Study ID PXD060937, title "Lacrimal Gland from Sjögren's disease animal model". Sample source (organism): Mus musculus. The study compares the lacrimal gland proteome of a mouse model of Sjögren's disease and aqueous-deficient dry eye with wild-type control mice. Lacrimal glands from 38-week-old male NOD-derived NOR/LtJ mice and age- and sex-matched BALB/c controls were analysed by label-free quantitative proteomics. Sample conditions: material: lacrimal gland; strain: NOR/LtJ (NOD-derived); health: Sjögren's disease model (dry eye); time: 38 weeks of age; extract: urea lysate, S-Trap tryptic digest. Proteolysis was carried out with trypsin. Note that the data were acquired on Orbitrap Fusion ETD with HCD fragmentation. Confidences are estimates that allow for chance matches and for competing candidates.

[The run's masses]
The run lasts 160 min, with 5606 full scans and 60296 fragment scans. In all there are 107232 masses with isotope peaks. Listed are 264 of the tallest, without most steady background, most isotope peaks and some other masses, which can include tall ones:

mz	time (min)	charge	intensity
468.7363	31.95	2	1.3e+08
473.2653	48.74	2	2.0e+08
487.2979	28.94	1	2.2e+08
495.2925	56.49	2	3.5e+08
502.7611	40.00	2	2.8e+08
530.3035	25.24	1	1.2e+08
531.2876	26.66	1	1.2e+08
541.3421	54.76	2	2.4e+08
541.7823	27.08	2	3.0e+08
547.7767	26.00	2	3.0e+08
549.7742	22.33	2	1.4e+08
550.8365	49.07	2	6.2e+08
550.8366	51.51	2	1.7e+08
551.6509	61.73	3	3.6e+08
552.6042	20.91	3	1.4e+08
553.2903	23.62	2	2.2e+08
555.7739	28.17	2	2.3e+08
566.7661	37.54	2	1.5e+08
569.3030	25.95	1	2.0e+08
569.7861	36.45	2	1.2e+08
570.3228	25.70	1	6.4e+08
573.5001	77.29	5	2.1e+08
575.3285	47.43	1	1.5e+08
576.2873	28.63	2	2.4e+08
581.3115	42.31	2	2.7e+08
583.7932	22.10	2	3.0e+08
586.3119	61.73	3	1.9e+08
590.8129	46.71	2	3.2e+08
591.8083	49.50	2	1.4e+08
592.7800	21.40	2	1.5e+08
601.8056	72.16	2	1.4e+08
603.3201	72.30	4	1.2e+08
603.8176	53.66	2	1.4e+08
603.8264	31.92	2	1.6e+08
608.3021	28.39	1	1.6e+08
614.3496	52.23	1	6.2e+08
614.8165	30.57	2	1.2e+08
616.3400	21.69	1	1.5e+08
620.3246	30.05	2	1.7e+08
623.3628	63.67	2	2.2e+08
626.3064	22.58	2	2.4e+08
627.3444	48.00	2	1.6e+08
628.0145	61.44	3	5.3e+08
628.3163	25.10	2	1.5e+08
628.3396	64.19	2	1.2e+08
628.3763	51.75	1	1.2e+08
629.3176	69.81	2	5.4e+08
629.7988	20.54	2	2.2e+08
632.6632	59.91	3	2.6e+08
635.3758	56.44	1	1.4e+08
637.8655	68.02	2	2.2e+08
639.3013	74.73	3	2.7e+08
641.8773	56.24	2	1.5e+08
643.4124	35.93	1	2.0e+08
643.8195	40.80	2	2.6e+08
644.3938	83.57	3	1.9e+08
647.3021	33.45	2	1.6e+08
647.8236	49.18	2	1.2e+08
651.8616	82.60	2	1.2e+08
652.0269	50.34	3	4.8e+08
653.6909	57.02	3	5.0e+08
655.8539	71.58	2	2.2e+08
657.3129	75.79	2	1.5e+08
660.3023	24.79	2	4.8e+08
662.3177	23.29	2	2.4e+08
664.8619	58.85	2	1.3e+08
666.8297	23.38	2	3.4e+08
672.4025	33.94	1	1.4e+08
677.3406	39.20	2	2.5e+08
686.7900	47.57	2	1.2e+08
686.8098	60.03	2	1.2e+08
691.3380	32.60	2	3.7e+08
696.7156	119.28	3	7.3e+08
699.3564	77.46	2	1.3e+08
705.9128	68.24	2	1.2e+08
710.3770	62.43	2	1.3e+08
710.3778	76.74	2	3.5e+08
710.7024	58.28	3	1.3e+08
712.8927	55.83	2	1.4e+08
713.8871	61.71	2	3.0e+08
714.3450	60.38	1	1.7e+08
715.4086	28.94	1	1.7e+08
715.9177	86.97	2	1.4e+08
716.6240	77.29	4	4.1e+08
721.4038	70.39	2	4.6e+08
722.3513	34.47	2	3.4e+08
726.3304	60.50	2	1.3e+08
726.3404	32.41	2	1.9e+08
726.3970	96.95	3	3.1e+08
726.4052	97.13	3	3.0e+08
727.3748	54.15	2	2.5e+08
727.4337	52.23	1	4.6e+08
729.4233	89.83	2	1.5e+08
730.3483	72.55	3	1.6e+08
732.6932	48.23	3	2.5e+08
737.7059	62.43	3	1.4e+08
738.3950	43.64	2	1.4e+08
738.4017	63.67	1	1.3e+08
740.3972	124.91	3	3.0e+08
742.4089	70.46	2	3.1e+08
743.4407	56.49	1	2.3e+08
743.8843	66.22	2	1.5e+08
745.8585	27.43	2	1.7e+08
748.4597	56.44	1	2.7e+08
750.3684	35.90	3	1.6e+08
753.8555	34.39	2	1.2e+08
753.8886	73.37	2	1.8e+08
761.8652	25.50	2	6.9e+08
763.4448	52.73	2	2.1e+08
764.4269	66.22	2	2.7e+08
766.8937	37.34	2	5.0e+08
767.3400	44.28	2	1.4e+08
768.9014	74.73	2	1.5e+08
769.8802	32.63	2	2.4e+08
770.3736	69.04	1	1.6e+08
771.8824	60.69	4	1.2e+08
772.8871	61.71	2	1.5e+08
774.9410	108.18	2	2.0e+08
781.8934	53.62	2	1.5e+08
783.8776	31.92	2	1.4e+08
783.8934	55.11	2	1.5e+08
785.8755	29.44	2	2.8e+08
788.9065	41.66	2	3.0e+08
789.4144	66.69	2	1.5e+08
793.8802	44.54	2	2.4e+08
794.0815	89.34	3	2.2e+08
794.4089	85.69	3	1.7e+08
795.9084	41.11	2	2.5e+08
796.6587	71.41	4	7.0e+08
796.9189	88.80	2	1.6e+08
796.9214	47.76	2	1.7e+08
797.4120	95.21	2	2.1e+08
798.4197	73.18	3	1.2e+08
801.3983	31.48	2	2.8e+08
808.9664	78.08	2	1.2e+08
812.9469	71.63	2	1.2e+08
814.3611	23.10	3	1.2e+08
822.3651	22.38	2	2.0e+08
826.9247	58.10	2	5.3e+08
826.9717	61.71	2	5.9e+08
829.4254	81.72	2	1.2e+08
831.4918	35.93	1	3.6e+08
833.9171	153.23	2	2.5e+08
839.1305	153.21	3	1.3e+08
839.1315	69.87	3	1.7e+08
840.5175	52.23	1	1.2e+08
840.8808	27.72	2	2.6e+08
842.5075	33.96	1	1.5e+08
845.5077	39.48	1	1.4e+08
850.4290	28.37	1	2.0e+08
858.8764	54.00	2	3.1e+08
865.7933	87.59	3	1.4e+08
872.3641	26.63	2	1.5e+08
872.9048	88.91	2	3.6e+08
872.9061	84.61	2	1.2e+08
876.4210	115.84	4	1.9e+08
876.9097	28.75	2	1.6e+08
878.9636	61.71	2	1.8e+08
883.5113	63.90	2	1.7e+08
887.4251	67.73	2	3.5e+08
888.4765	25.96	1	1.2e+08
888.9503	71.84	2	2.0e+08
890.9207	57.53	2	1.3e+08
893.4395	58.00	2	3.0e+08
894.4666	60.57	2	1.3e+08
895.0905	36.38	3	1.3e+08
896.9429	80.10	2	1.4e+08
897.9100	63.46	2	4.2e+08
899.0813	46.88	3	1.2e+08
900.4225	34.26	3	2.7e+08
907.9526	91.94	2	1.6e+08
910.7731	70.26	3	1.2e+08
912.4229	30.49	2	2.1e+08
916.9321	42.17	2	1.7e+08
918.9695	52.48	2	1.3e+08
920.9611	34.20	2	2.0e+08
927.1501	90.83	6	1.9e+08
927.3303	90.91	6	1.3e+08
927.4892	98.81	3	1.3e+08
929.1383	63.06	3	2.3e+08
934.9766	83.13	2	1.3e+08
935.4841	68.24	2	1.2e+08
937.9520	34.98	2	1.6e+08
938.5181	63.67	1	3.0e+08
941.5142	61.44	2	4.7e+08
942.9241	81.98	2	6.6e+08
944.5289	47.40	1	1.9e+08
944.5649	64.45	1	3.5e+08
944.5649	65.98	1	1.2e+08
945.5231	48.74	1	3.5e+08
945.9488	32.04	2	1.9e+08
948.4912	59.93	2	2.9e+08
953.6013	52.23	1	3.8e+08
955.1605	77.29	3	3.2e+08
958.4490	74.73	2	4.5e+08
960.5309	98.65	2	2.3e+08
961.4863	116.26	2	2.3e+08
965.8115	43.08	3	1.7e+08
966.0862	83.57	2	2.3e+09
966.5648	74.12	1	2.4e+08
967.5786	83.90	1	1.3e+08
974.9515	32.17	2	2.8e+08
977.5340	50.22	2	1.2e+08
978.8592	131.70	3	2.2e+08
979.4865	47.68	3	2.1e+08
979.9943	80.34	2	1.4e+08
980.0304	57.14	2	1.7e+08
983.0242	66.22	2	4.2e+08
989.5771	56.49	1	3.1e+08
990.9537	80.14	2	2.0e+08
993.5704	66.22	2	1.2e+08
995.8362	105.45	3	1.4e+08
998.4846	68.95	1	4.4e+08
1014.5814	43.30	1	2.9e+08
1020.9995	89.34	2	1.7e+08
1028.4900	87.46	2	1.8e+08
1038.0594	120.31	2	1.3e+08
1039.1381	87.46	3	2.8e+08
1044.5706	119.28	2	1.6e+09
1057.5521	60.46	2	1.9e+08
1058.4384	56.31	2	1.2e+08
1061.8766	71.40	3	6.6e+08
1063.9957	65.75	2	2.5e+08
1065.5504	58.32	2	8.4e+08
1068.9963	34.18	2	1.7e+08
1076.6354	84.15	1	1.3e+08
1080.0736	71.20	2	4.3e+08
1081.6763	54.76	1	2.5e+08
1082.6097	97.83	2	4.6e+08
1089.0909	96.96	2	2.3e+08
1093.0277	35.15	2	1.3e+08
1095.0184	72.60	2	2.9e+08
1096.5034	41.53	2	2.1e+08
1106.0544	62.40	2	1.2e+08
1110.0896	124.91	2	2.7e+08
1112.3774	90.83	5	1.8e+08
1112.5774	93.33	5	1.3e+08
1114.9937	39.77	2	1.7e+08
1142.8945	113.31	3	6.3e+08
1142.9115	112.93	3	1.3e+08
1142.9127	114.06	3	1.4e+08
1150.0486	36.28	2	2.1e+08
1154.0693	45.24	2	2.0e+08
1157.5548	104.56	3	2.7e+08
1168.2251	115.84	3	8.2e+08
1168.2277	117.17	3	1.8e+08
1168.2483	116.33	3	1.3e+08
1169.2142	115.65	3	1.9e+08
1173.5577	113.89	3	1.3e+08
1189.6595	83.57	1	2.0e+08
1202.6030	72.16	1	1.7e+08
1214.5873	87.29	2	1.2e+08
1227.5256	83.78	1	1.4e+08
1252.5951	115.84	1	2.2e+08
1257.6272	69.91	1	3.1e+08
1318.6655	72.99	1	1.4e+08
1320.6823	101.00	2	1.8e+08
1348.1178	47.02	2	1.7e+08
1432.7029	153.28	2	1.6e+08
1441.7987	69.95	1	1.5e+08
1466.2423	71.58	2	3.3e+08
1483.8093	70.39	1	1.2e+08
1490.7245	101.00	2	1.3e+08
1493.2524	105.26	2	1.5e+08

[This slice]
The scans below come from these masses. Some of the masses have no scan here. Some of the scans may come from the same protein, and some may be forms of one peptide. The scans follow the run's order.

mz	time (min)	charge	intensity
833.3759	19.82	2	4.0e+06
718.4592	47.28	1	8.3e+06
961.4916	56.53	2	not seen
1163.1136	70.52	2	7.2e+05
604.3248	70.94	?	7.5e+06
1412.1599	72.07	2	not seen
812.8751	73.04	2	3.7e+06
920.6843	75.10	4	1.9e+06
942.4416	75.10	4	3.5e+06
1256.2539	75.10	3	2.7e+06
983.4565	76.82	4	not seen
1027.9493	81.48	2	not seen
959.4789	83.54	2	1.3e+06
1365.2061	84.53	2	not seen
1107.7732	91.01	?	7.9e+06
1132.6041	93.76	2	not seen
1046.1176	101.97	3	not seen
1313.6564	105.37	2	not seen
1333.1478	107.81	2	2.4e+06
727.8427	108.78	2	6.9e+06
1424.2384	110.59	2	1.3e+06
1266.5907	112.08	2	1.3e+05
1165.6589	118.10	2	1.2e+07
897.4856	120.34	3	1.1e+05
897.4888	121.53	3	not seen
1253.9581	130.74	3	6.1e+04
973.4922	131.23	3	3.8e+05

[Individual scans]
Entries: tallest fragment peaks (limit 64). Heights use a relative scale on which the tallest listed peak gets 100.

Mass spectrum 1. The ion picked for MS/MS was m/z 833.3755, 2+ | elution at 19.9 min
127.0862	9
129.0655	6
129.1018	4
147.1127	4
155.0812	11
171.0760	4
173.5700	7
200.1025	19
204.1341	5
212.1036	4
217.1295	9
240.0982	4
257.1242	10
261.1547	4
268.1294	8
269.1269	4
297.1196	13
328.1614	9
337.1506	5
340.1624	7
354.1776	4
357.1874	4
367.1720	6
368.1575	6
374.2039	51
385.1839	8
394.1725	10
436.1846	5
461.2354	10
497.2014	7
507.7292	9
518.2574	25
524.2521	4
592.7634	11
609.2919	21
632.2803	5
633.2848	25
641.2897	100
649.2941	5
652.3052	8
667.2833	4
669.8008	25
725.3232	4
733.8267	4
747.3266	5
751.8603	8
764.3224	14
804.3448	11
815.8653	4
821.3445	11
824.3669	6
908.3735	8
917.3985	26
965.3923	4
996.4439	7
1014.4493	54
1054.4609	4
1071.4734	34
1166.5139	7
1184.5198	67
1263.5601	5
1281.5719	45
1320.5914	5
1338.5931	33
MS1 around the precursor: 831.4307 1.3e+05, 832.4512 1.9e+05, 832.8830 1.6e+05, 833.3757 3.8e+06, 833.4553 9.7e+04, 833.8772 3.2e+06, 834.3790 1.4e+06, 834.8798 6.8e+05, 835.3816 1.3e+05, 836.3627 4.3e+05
Fragment annotation: nothing assigned
Call: no reliable match

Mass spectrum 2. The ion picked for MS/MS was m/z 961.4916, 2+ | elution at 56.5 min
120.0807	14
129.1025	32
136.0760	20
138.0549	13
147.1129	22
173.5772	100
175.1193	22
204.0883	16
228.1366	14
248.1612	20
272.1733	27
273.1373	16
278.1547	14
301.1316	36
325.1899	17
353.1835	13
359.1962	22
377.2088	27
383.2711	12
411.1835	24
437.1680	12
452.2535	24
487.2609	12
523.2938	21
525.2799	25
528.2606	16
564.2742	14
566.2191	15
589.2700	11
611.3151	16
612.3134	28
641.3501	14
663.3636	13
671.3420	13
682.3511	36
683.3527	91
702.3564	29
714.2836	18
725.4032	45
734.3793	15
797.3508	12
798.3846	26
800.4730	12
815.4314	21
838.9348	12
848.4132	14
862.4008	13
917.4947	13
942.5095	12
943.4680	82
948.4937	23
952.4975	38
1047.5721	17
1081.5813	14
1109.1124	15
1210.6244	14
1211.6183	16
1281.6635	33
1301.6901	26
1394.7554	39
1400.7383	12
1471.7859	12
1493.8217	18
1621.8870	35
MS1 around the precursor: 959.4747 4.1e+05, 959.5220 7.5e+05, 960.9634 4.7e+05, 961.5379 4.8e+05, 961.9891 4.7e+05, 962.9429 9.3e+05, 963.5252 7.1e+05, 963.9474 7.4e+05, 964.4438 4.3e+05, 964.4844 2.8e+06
Fragment annotation:
175.1193	y1
725.4032	y6
1081.5813	y9
1210.6244	y10
1281.6635	y11
1394.7554	y12
1493.8217	y13
1621.8870	y14
301.1316	b2
528.2606	b4
641.3501	b5
611.3151	y5-NH3
411.1835	b3-H2O
273.1373	a2
952.4975	precursor-H2O²⁺
325.1899	internal NIP
136.0760	imm(Y)
1211.6183	y10 13C
Call: HYQVLAEENIPENPLR - very high

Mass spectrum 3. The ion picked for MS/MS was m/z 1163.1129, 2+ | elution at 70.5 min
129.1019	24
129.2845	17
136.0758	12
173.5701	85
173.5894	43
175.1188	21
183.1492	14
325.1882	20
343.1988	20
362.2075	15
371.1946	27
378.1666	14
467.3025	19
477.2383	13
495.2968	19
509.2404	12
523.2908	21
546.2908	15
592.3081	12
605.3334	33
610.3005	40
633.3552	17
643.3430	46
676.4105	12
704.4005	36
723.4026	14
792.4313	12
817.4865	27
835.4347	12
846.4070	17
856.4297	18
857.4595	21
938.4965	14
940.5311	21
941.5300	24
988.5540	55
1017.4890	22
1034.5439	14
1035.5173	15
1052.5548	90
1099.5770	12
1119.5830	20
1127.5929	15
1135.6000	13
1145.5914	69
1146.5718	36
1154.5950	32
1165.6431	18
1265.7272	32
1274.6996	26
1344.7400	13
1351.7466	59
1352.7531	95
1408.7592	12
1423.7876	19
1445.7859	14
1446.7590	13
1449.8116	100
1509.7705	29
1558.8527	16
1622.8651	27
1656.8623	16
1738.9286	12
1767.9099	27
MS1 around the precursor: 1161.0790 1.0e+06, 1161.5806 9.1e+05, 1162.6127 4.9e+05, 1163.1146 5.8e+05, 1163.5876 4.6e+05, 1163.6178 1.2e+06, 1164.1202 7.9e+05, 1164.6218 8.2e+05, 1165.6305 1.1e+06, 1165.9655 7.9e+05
Fragment annotation:
175.1188	y1
546.2908	y4
643.3430	y5
857.4595	y7
1265.7272	y11
633.3552	y11²⁺
1352.7531	y12
1449.8116	y13
1154.5950	precursor-NH3²⁺
Call: GTTVTVTTDPSPPTITIPEELR - high
Likely interfering peptide: VKDVYVITDQIPVFVTM(+15.99)SQK (2+, m/z 1163.62): b3 343.1988, y3 362.2075, y4 509.2404, b5 605.3334, b6 704.4005, b7 817.4865, y7 856.4297, y9 1052.5548, b11 1274.6996, y13 1509.7705

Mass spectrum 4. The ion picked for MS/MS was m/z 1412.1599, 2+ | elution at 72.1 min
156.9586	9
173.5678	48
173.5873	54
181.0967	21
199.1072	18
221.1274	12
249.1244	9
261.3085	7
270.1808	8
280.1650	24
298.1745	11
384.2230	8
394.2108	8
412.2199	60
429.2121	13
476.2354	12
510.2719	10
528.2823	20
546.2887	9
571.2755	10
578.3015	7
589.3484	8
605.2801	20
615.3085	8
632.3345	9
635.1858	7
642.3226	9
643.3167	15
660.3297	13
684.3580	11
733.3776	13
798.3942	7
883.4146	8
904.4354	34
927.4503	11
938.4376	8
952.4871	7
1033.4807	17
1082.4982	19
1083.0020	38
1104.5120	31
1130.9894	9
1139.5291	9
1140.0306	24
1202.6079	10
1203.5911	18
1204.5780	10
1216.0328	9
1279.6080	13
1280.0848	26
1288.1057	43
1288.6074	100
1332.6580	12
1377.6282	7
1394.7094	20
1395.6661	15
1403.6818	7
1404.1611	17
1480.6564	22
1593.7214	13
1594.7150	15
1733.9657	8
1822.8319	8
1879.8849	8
Fragment annotation:
476.2354	y4
605.2801	y5
733.3776	y6
904.4354	y8
1033.4807	y9
1104.5120	y10
1203.5911	y11
1480.6564	y13
1593.7214	y14
1082.4982	y20²⁺
1139.5291	y21²⁺
1288.1057	y24²⁺
249.1244	b2
546.2887	b5
660.3297	b6
1130.9894	y21-NH3²⁺
1279.6080	y24-NH3²⁺
429.2121	b4-H2O
528.2823	b5-H2O
642.3226	b6-H2O
643.3167	b6-NH3
927.4503	b9-H2O
221.1274	a2
280.1650	internal PTV-H2O
298.1745	internal PTV
412.2199	internal PTVN
571.2755	internal PSTGEV
1083.0020	y20²⁺ 13C
1140.0306	y21²⁺ 13C
1288.6074	y24²⁺ 13C
1594.7150	y14 13C
Call: TFPTVNPSTGEVIC(+45.99)QVAEGNKEDVDK - high

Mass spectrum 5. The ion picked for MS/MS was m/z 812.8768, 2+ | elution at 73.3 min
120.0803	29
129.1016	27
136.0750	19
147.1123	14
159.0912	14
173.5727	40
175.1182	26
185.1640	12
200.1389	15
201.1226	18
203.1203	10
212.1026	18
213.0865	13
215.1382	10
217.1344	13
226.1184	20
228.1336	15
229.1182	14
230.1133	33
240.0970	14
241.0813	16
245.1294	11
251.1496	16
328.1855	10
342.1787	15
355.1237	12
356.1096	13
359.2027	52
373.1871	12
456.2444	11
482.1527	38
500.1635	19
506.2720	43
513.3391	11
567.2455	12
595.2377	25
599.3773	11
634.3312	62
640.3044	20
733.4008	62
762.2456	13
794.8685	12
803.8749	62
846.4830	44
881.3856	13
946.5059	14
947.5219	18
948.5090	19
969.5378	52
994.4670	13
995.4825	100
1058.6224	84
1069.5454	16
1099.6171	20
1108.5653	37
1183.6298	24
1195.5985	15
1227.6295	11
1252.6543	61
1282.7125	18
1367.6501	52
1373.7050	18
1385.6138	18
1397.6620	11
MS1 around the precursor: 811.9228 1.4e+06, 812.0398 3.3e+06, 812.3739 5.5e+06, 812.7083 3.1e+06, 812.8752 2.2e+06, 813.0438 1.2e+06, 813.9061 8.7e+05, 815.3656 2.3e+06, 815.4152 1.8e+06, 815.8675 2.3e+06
Fragment annotation:
175.1182	y1
359.2027	y3
506.2720	y4
634.3312	y5
733.4008	y6
846.4830	y7
995.4825	y8
1108.5653	y9
1195.5985	y10
1367.6501	y12
342.1787	y3-NH3
240.0970	b2-H2O
241.0813	b2-NH3
355.1237	b3-H2O
356.1096	b3-NH3
500.1635	b5-NH3
762.2456	b7-NH3
230.1133	a2
803.8749	precursor-H2O²⁺
200.1389	internal VQ-CO
201.1226	internal SL
217.1344	internal FP-CO
228.1336	internal VQ
245.1294	internal FP
373.1871	internal QFP
120.0803	imm(F)
Call: QEDGSLC(+45.99)LVQFPSR - very high

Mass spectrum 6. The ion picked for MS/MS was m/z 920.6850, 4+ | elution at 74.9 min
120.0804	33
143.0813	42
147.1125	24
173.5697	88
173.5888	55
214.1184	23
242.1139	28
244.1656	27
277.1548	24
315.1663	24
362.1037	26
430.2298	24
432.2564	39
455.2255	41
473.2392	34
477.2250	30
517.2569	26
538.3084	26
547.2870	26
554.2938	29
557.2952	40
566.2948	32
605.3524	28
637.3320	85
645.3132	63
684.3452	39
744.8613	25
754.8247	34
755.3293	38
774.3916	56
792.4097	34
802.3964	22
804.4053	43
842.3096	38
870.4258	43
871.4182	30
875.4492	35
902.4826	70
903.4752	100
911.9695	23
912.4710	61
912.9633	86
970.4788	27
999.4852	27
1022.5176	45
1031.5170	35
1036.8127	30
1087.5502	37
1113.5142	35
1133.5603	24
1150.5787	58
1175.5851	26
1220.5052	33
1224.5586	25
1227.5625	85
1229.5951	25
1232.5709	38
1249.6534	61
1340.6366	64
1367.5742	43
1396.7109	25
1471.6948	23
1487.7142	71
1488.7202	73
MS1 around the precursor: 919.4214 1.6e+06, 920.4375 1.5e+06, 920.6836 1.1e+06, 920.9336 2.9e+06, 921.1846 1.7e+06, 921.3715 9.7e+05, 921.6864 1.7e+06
Fragment annotation:
432.2564	y4
547.2870	y5
684.3452	y6
870.4258	y7
1113.5142	y9
1227.5625	y10
1340.6366	y11
1487.7142	y12
1232.5709	y20²⁺
1036.8127	y26³⁺
143.0813	b2
214.1184	b3
315.1663	b4
473.2392	b6
455.2255	b6-H2O
554.2938	b7-H2O
477.2250	internal PNHQ
517.2569	internal PAPNH
645.3132	internal PAPNHQ
120.0804	imm(F)
1488.7202	y12 13C
Call: AAATSAVPAPNHQPEVFC(+45.99)NQIFINNEWHDAVSR - high

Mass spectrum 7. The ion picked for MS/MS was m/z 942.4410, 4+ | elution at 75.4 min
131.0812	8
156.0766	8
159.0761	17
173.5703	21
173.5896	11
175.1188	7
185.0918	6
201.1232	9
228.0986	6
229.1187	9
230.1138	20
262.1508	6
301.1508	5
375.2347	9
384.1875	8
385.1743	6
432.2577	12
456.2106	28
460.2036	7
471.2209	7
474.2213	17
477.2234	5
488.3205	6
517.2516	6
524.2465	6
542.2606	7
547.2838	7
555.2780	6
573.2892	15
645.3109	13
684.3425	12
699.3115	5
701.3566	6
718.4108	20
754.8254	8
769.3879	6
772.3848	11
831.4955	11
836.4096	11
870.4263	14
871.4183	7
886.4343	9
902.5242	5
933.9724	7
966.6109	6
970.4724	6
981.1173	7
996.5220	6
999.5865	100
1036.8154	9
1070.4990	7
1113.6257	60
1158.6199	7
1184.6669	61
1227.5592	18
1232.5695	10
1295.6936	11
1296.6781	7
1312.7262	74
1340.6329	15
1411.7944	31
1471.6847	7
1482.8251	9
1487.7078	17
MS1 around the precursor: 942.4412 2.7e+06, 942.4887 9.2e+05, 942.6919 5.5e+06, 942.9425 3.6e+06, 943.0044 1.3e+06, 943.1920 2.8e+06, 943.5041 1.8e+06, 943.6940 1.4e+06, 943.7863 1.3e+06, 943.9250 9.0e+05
Compared with scan 6, this peptide measures about 87.02 Da heavier. The two peak together, so the shorter may have broken off the longer in the ion source. Recurring here: that scan's y5, y6, y7, y10, y11, y12, y20²⁺ and y26³⁺. Shifted by that mass: scan 6's b3 to 301.1508 (b4 here).
Fragment annotation:
175.1188	y1
262.1508	y2
432.2577	y4
547.2838	y5
684.3425	y6
870.4263	y7
1227.5592	y10
1340.6329	y11
1487.7078	y12
1232.5695	y20²⁺
1036.8154	y26³⁺
159.0761	b2
230.1138	b3
301.1508	b4
384.1875	b5-H2O
471.2209	b6-H2O
542.2606	b7-H2O
131.0812	a2
477.2234	internal PNHQ
517.2516	internal PAPNH
645.3109	internal PAPNHQ
Call: SAAATSAVPAPNHQPEVFC(+45.99)NQIFINNEWHDAVSR - high

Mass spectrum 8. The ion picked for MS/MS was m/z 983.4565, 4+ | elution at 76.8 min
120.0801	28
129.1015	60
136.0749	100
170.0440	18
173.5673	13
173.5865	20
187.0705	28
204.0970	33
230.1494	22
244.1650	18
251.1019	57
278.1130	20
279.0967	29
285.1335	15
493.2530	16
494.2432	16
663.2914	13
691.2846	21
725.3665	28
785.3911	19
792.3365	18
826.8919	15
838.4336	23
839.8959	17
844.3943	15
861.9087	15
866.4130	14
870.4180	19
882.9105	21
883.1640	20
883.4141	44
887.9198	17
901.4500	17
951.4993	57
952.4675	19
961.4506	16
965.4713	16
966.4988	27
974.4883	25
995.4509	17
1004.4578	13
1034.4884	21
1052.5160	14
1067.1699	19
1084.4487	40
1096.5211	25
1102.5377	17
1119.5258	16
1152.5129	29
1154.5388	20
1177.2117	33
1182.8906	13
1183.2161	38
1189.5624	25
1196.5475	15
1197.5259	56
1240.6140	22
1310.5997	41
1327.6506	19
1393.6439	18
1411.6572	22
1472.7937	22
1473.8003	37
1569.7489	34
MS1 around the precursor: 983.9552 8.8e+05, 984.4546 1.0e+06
Fragment annotation:
204.0970	y2
1152.5129	y12
1196.5475	y23²⁺
279.0967	b2
691.2846	b6
792.3365	b7
1084.4487	b9
1197.5259	b10
1310.5997	b11
1411.6572	b12
187.0705	y2-NH3
1393.6439	b12-H2O
251.1019	a2
663.2914	a6
120.0801	imm(F)
136.0749	imm(Y)
Call: DYFGAHTYELLTKPGEFIHTNWTGHGGSVSSSSYNA - high

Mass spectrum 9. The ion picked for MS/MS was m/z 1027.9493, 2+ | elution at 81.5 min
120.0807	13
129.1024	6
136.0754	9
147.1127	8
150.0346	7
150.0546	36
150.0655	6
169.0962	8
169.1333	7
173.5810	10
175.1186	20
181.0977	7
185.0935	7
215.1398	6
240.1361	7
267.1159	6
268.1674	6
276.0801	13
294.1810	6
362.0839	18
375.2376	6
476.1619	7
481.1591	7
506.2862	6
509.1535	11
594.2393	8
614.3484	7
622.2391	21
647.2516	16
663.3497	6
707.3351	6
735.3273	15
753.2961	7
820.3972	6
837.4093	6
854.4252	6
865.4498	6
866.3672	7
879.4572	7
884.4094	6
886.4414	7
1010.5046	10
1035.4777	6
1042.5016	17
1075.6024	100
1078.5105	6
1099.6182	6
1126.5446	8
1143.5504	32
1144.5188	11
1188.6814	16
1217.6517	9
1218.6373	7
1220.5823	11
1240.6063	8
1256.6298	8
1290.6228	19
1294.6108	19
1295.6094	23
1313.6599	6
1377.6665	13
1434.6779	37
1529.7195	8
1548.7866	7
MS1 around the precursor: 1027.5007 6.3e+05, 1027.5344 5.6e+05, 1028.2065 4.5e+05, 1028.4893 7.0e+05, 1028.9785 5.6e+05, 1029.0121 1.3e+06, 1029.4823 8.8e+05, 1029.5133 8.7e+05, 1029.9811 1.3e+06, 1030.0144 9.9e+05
Fragment annotation:
175.1186	y1
375.2376	y3
854.4252	y7
1042.5016	y9
1143.5504	y10
1290.6228	y11
1377.6665	y12
1434.6779	y13
837.4093	y16-H2O²⁺
120.0807	imm(F)
Call: VC(+45.99)DGSLGSFTSTSNFMSIR - high

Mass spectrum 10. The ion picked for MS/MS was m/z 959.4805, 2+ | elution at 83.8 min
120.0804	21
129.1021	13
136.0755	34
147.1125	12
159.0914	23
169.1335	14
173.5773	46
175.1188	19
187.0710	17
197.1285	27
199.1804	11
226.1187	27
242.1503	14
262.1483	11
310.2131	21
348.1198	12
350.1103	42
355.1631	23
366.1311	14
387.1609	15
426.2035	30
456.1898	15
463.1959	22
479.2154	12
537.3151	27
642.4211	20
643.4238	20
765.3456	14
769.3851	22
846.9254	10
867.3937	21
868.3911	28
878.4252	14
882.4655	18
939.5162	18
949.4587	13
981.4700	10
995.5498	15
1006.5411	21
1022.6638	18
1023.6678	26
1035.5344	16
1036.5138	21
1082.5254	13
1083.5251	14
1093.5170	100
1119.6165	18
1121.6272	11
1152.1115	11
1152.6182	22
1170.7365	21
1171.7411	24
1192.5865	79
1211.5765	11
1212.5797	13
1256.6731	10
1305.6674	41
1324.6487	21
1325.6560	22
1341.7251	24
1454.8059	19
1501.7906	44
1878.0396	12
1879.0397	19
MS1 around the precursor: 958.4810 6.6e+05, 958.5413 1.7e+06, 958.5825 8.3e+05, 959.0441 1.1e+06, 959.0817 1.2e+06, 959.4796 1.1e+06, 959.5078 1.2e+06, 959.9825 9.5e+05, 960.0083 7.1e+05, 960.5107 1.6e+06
Fragment annotation:
175.1188	y1
765.3456	y6
878.4252	y7
949.4587	y8
1093.5170	y10
1192.5865	y11
1305.6674	y12
1501.7906	y14
187.0710	b2
882.4655	b9
310.2131	internal PVI
Call: GEETPVIVGSALC(+45.99)ALEQR - high

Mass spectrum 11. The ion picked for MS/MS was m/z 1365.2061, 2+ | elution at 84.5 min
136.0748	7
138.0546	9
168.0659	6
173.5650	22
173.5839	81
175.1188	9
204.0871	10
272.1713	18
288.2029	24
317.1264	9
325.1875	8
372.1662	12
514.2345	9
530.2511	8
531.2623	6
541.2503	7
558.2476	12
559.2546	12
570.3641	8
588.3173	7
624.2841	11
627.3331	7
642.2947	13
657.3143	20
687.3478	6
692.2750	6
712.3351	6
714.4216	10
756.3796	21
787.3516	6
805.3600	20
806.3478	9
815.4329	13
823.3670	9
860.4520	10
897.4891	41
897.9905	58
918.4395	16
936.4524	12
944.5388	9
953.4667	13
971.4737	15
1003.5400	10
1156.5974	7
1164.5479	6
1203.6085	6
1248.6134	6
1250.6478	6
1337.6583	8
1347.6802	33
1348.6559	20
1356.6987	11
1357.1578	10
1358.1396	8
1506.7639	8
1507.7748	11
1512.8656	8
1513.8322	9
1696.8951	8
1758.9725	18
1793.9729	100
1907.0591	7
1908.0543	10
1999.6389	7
Fragment annotation:
175.1188	y1
288.2029	y2
714.4216	y6
1003.5400	y9
1203.6085	y11
1696.8951	y16
1793.9729	y17
897.4891	y17²⁺
1907.0591	y18
559.2546	b5
823.3670	b7
936.4524	b8
541.2503	b5-H2O
642.2947	b6-H2O
805.3600	b7-H2O
806.3478	b7-NH3
918.4395	b8-H2O
531.2623	a5
1356.6987	precursor-NH3²⁺
317.1264	internal GMQ
136.0748	imm(Y)
897.9905	y17²⁺ 13C
1908.0543	y18 13C
Call: EGMQLTYLPPSPVLAESTTPITDIR - high

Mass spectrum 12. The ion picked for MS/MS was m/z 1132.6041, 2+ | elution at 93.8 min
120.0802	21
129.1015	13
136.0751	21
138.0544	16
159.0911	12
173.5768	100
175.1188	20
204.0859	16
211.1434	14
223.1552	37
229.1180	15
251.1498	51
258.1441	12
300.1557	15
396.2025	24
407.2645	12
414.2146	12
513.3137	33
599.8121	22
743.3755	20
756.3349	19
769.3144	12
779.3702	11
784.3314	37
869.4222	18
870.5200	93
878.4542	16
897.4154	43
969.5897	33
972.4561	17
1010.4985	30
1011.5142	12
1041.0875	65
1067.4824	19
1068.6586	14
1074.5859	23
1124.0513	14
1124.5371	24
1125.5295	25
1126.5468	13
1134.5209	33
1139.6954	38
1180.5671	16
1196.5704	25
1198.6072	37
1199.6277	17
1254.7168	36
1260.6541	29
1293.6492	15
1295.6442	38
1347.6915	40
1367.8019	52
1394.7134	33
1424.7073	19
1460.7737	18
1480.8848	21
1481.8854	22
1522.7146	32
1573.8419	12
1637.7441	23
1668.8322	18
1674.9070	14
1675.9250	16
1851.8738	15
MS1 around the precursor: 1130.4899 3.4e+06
Fragment annotation:
175.1188	y1
513.3137	y4
870.5200	y7
969.5897	y8
1068.6586	y9
1139.6954	y10
1254.7168	y11
1367.8019	y12
1480.8848	y13
258.1441	b3
784.3314	b7
897.4154	b8
1010.4985	b9
1125.5295	b10
1196.5704	b11
1295.6442	b12
1394.7134	b13
756.3349	a7
869.4222	a8
300.1557	internal LDA
120.0802	imm(F)
1481.8854	y13 13C
Call: SGIMEEHLLDAVVPFLPLQR - very high

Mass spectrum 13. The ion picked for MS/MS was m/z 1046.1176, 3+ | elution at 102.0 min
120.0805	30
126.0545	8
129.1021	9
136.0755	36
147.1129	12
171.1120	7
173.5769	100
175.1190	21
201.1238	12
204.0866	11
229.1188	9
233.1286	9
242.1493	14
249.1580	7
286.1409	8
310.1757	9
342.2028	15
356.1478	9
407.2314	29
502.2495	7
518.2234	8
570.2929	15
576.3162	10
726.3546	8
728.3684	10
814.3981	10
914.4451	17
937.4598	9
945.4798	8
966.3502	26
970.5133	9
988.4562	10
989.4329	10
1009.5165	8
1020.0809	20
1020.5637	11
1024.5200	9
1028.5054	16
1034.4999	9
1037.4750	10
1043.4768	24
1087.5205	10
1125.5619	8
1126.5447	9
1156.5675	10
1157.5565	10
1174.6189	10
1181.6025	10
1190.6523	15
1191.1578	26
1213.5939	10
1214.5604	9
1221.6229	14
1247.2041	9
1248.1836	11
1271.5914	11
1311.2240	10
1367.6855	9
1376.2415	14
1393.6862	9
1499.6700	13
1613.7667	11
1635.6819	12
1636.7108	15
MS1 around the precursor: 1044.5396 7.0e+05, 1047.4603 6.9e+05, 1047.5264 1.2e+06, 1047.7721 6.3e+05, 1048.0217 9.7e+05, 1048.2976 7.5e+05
Fragment annotation:
147.1129	y1
310.1757	y2
407.2314	y3
570.2929	y4
728.3684	y6
914.4451	y8
1043.4768	y9
1156.5675	y10
1213.5939	y11
1499.6700	y14
129.1021	y1-H2O
342.2028	internal IID
120.0805	imm(F)
136.0755	imm(Y)
Call: GC(+45.99)GGGYMTEAFQYIIDNGGIEADASYPYK - high

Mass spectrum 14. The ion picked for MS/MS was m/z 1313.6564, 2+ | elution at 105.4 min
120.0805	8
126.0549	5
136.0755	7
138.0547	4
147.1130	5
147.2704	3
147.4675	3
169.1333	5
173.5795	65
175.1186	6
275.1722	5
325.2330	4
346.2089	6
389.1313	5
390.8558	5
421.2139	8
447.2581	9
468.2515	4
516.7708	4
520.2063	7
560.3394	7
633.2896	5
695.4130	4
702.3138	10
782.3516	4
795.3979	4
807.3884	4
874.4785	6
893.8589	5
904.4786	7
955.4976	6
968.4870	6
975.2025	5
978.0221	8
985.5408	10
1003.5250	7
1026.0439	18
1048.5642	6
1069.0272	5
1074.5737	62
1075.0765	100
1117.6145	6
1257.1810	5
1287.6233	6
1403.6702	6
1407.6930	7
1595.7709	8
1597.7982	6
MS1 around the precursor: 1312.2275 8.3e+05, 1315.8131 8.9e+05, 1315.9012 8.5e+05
Fragment annotation:
147.1130	y1
275.1722	y3
346.2089	y4
447.2581	y5
560.3394	y6
874.4785	y8
1003.5250	y9
1026.0439	y18²⁺
1074.5737	y19²⁺
389.1313	b4-H2O
1075.0765	y19²⁺ 13C
Call: SC(+45.99)IGAPPPELQLEQLEQWLTAGAK selected as M+1 - high

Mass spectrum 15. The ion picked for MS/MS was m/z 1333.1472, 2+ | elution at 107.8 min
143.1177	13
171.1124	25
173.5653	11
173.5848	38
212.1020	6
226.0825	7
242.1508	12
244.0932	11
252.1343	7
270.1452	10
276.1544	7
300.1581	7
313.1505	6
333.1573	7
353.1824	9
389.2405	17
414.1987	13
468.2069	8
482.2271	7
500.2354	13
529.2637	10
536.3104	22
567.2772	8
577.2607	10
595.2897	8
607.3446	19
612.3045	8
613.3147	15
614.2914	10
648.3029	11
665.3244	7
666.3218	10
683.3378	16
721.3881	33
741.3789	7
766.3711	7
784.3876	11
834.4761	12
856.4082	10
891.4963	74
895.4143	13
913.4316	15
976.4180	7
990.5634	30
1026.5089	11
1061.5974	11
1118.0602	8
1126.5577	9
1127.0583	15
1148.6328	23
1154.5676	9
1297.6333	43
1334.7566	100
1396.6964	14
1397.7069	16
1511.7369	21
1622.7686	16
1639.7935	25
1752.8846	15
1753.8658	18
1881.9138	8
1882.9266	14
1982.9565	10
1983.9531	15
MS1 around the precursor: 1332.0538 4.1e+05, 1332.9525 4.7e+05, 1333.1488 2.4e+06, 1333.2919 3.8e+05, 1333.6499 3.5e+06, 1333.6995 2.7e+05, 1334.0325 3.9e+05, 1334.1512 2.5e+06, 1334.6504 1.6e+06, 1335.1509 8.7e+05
Fragment annotation:
276.1544	y2
389.2405	y3
536.3104	y4
607.3446	y5
721.3881	y6
834.4761	y7
891.4963	y8
990.5634	y9
1061.5974	y10
1148.6328	y11
1297.6333	y12
1396.6964	y13
1511.7369	y14
1639.7935	y15
1752.8846	y16
1881.9138	y17
1982.9565	y18
1126.5577	y21²⁺
171.1124	b2
300.1581	b3
414.1987	b4
612.3045	b6
683.3378	b7
784.3876	b8
913.4316	b9
1026.5089	b10
1154.5676	b11
1622.7686	y15-NH3
665.3244	b7-H2O
666.3218	b7-NH3
766.3711	b8-H2O
895.4143	b9-H2O
143.1177	a2
212.1020	internal NP
226.0825	internal EN-H2O
242.1508	internal IQ
244.0932	internal EN
252.1343	internal PTA-H2O
270.1452	internal PTA
313.1505	internal NPT
333.1573	internal NAF
500.2354	internal PTATE
1127.0583	y21²⁺ 13C
1397.7069	y13 13C
1882.9266	y17 13C
1983.9531	y18 13C
Call: AVENPTATEIQDVC(+45.99)SAVGLNAFLEK - very high

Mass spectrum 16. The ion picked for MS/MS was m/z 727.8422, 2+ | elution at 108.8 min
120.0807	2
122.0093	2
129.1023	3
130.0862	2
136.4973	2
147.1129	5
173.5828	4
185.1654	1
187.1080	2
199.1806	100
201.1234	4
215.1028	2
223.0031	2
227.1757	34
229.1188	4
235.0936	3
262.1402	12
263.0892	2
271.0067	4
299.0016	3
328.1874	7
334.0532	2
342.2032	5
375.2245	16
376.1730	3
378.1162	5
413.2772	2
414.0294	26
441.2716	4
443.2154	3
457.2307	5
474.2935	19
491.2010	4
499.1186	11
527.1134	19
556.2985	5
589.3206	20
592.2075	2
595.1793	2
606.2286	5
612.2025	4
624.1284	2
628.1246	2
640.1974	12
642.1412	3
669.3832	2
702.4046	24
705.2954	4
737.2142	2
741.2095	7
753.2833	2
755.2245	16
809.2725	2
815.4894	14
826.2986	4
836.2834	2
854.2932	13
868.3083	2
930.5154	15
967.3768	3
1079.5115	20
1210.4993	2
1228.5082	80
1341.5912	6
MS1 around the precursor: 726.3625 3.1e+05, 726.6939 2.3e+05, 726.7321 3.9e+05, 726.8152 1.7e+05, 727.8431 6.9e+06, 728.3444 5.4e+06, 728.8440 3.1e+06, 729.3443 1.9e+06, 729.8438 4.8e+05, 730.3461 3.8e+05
Fragment annotation:
147.1129	y1
262.1402	y2
375.2245	y3
474.2935	y4
589.3206	y5
702.4046	y6
815.4894	y7
930.5154	y8
1079.5115	y9
1228.5082	y10
1341.5912	y11
227.1757	b2
376.1730	b3
640.1974	b5
753.2833	b6
129.1023	y1-H2O
130.0862	y1-NH3
1210.4993	y10-H2O
199.1806	a2
612.2025	a5
187.1080	internal DV-CO
201.1234	internal DI-CO
215.1028	internal DV
229.1188	internal DI
235.0936	internal IC(+45.99)-CO
263.0892	internal IC(+45.99)
271.0067	internal C(+45.99)C(+45.99)-CO
299.0016	internal C(+45.99)C(+45.99)
328.1874	internal LDV
342.2032	internal DIL
378.1162	internal C(+45.99)DI
414.0294	internal C(+45.99)C(+45.99)D
441.2716	internal ILDV
443.2154	internal DVLD
457.2307	internal DILD
491.2010	internal C(+45.99)DIL
527.1134	internal IC(+45.99)C(+45.99)D
Call: LIC(+45.99)C(+45.99)DILDVLDK - very high

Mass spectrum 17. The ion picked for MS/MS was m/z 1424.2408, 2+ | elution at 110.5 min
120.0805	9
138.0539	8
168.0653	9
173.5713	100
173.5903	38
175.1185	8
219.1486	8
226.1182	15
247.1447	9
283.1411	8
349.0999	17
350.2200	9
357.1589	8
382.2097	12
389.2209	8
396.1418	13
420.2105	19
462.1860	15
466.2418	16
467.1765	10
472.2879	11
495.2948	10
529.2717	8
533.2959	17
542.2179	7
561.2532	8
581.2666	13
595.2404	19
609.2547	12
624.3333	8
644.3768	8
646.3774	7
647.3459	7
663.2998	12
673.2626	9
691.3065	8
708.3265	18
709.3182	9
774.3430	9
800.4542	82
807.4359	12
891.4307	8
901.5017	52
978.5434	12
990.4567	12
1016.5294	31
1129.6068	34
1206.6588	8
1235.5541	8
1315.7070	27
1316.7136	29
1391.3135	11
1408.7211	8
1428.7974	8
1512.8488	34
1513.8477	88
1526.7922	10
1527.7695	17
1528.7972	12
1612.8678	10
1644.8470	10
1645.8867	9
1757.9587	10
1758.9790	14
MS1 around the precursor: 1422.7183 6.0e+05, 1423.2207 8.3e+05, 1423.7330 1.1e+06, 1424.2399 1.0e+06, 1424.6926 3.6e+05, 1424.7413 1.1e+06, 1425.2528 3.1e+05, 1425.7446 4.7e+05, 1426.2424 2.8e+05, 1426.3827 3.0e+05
Fragment annotation:
420.2105	y4
533.2959	y5
646.3774	y6
800.4542	y8
901.5017	y9
1016.5294	y10
1129.6068	y11
1315.7070	y13
1428.7974	y14
1757.9587	y17
247.1447	b2
396.1418	b3
467.1765	b4
595.2404	b5
708.3265	b6
990.4567	b9
219.1486	a2
283.1411	internal PNA
349.0999	internal C(+45.99)AQ
382.2097	internal PNAV
462.1860	internal C(+45.99)AQL
495.2948	internal PNAVL
624.3333	internal PNAVLE
120.0805	imm(F)
1316.7136	y13 13C
Call: FVC(+45.99)AQLPNAVLESISVIDTPGILSGEK selected as M+1 - very high

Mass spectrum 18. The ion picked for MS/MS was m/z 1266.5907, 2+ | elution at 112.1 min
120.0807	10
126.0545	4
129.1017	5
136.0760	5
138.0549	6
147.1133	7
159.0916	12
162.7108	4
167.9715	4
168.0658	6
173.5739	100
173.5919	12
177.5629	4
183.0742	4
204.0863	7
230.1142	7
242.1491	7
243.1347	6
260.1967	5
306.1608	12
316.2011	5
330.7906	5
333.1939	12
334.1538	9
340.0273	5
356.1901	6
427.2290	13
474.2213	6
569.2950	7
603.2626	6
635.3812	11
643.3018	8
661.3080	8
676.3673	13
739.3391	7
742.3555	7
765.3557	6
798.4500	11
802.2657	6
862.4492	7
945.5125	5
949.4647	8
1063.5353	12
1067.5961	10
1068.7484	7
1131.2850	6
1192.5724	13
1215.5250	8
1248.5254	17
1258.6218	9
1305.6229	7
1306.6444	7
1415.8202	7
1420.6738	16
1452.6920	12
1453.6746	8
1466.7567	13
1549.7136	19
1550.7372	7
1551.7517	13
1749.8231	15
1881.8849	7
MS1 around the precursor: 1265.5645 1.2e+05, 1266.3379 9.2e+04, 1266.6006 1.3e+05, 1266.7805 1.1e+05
Fragment annotation:
147.1133	y1
333.1939	y2
676.3673	y5
862.4492	y6
949.4647	y7
1063.5353	y8
1192.5724	y9
1305.6229	y10
1420.6738	y11
1549.7136	y12
1749.8231	y14
334.1538	b2
129.1017	y1-H2O
474.2213	b4-H2O
603.2626	b5-NH3
306.1608	a2
120.0807	imm(F)
136.0760	imm(Y)
159.0916	imm(W)
Call: WFGTQYSIEDIENSWTELWK - very high

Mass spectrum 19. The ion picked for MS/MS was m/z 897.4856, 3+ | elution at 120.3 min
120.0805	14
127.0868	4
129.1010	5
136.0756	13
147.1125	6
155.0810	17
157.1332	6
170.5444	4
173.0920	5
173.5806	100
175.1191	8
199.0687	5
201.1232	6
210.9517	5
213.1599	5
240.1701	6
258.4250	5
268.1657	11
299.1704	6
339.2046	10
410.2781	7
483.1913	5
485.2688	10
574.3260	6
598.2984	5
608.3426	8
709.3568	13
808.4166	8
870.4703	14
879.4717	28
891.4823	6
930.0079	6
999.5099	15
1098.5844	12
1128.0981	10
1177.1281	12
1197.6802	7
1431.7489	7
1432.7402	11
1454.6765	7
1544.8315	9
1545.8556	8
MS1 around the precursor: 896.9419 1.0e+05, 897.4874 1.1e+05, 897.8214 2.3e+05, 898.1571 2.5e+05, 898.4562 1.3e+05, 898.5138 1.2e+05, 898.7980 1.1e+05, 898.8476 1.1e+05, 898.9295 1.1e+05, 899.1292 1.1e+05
Fragment annotation:
147.1125	y1
608.3426	y5
870.4703	y7
999.5099	y8
1098.5844	y9
1431.7489	y12
1544.8315	y13
155.0810	b2
268.1657	b3
339.2046	b4
129.1010	y1-H2O
127.0868	a2
240.1701	a3
891.4823	precursor-H2O³⁺
299.1704	internal QGL
120.0805	imm(F)
136.0756	imm(Y)
1432.7402	y12 13C
Call: GPLAVTEELHVISFVVEYVYQGLK - high

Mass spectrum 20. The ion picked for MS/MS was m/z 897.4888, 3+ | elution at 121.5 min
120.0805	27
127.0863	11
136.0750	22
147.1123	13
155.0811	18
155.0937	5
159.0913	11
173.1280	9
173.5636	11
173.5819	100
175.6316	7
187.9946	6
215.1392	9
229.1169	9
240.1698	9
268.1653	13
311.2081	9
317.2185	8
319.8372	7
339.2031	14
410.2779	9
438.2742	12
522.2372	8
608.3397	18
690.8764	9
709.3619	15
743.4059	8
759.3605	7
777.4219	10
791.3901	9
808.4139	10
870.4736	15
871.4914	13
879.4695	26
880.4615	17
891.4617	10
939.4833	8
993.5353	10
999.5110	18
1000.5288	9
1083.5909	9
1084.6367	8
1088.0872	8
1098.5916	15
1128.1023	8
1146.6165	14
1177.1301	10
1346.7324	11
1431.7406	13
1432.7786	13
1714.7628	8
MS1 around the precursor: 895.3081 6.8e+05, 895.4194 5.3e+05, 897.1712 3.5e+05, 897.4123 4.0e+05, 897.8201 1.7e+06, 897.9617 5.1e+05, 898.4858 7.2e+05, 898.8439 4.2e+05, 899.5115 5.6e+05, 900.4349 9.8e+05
Same precursor as scan 19. Shared peaks include scan 19's b3, b4, y1, y5, y7, y8, y9 and y12.
Fragment annotation:
147.1123	y1
317.2185	y3
608.3397	y5
870.4736	y7
999.5110	y8
1098.5916	y9
1431.7406	y12
155.0811	b2
268.1653	b3
339.2031	b4
438.2742	b5
1146.6165	b11
1346.7324	b13
127.0863	a2
240.1698	a3
311.2081	a4
410.2779	a5
120.0805	imm(F)
136.0750	imm(Y)
Call: GPLAVTEELHVISFVVEYVYQGLK - very high

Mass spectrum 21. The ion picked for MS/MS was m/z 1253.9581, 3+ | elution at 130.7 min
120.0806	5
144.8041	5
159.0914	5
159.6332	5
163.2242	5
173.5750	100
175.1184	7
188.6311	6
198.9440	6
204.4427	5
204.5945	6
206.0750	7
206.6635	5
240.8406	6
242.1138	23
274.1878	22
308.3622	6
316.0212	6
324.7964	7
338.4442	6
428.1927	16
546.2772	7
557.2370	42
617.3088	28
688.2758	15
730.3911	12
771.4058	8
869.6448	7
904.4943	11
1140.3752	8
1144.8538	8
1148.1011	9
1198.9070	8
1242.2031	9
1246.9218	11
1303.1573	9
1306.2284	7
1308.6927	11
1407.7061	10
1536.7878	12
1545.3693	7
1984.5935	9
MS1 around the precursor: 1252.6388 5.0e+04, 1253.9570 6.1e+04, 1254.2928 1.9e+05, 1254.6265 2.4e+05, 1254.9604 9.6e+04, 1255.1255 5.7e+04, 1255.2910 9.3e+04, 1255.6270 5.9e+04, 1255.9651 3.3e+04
Fragment annotation:
175.1184	y1
274.1878	y2
617.3088	y5
730.3911	y6
1536.7878	y26²⁺
242.1138	b2
428.1927	b3
557.2370	b4
688.2758	b5
120.0806	imm(F)
159.0914	imm(W)
Call: (+42.01)-AQWEMLQNLDSLFLDQLHQVYSQSILPMDVR - high

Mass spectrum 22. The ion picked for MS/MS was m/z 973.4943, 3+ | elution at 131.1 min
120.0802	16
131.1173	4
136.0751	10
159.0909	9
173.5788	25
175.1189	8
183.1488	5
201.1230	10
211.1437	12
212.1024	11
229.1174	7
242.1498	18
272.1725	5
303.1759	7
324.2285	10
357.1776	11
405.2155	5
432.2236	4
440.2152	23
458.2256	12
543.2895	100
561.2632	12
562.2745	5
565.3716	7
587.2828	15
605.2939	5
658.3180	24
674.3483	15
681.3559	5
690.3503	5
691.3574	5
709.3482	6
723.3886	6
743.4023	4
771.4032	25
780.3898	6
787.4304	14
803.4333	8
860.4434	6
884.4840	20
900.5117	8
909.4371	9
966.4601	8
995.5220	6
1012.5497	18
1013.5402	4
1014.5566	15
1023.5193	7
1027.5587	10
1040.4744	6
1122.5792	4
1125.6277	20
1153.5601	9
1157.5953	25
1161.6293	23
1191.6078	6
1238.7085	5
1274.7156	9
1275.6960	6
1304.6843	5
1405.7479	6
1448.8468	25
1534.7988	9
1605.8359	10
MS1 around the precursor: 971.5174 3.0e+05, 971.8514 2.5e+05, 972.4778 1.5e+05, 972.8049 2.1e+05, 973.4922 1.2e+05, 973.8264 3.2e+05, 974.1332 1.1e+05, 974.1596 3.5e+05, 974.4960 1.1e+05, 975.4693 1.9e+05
Fragment annotation:
175.1189	y1
303.1759	y2
432.2236	y3
561.2632	y4
674.3483	y5
787.4304	y6
900.5117	y7
1014.5566	y8
1161.6293	y9
1274.7156	y10
1405.7479	y11
1534.7988	y12
1605.8359	y13
1157.5953	y20²⁺
229.1174	b2
357.1776	b3
458.2256	b4
605.2939	b5
440.2152	b4-H2O
587.2828	b5-H2O
201.1230	a2
120.0802	imm(F)
Call: DIQTFPN(+0.98)GPTQLAEMIFNLLLEEQR - moderate; else DIQTFPNGPTQLAEMIFNLLLEEQR selected as M+1 - very low; else DIQTFPNGPTQ(+0.98)LAEMIFNLLLEEQR - very low
The 1 Da shift has two readings: isotope or deamidation.

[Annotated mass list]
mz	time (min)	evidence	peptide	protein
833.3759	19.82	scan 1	unassigned	-
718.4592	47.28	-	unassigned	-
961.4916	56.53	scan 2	HYQVLAEENIPENPLR	Stat2
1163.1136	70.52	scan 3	GTTVTVTTDPSPPTITIPEELR	Siglec1
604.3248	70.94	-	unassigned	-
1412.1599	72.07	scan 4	TFPTVNPSTGEVIC(+45.99)QVAEGNKEDVDK	Aldh2
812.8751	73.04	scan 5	QEDGSLC(+45.99)LVQFPSR	Signal recognition particle 19 kDa protein (Q8BZ07)
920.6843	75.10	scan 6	AAATSAVPAPNHQPEVFC(+45.99)NQIFINNEWHDAVSR	Aldh2
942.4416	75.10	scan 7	SAAATSAVPAPNHQPEVFC(+45.99)NQIFINNEWHDAVSR	Aldh2
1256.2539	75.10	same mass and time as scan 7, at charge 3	SAAATSAVPAPNHQPEVFC(+45.99)NQIFINNEWHDAVSR	Aldh2
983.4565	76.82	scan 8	DYFGAHTYELLTKPGEFIHTNWTGHGGSVSSSSYNA	Pgd
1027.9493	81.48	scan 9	VC(+45.99)DGSLGSFTSTSNFMSIR	Dmbt1
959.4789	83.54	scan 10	GEETPVIVGSALC(+45.99)ALEQR	Tufm
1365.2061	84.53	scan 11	EGMQLTYLPPSPVLAESTTPITDIR	Nrdc
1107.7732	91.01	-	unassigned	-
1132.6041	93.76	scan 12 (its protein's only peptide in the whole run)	SGIMEEHLLDAVVPFLPLQR	Tor2a (rests on one peptide)
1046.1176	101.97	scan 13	GC(+45.99)GGGYMTEAFQYIIDNGGIEADASYPYK	Ctss
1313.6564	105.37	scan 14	SC(+45.99)IGAPPPELQLEQLEQWLTAGAK selected as M+1	Stat2
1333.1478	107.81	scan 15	AVENPTATEIQDVC(+45.99)SAVGLNAFLEK	Signal recognition particle 19 kDa protein (Q8BZ07)
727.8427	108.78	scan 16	LIC(+45.99)C(+45.99)DILDVLDK	Ywhae
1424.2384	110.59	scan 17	FVC(+45.99)AQLPNAVLESISVIDTPGILSGEK selected as M+1	Ehd3
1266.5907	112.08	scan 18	WFGTQYSIEDIENSWTELWK	Nrdc
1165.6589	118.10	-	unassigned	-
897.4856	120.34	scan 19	GPLAVTEELHVISFVVEYVYQGLK	Stat2
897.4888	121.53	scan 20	GPLAVTEELHVISFVVEYVYQGLK	Stat2
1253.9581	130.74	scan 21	(+42.01)-AQWEMLQNLDSLFLDQLHQVYSQSILPMDVR	Stat2
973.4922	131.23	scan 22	DIQTFPN(+0.98)GPTQLAEMIFNLLLEEQR (uncertain)	Stat2

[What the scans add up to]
- Scans 2, 14, 19, 20, 21 and 22: 5 peptides of Signal transducer and activator of transcription (Stat2, Q3UDU1). These scans cover residues 2-32, 92-116, 244-267, 418-441 and 645-660 of its 931 residues.
- Scans 4, 6 and 7: 3 peptides of Aldehyde dehydrogenase, mitochondrial (Aldh2, P47738). These scans cover residues 20-53 and 55-80 of its 519 residues.
- Scans 5 and 15: 2 peptides of Signal recognition particle 19 kDa protein (Q8BZ07). These scans cover residues 9-33 and 57-70 of its 113 residues.
- Scans 11 and 18: 2 peptides of Nardilysin (Nrdc, Q8BHG1). These scans cover residues 637-656 and 1121-1145 of its 1161 residues.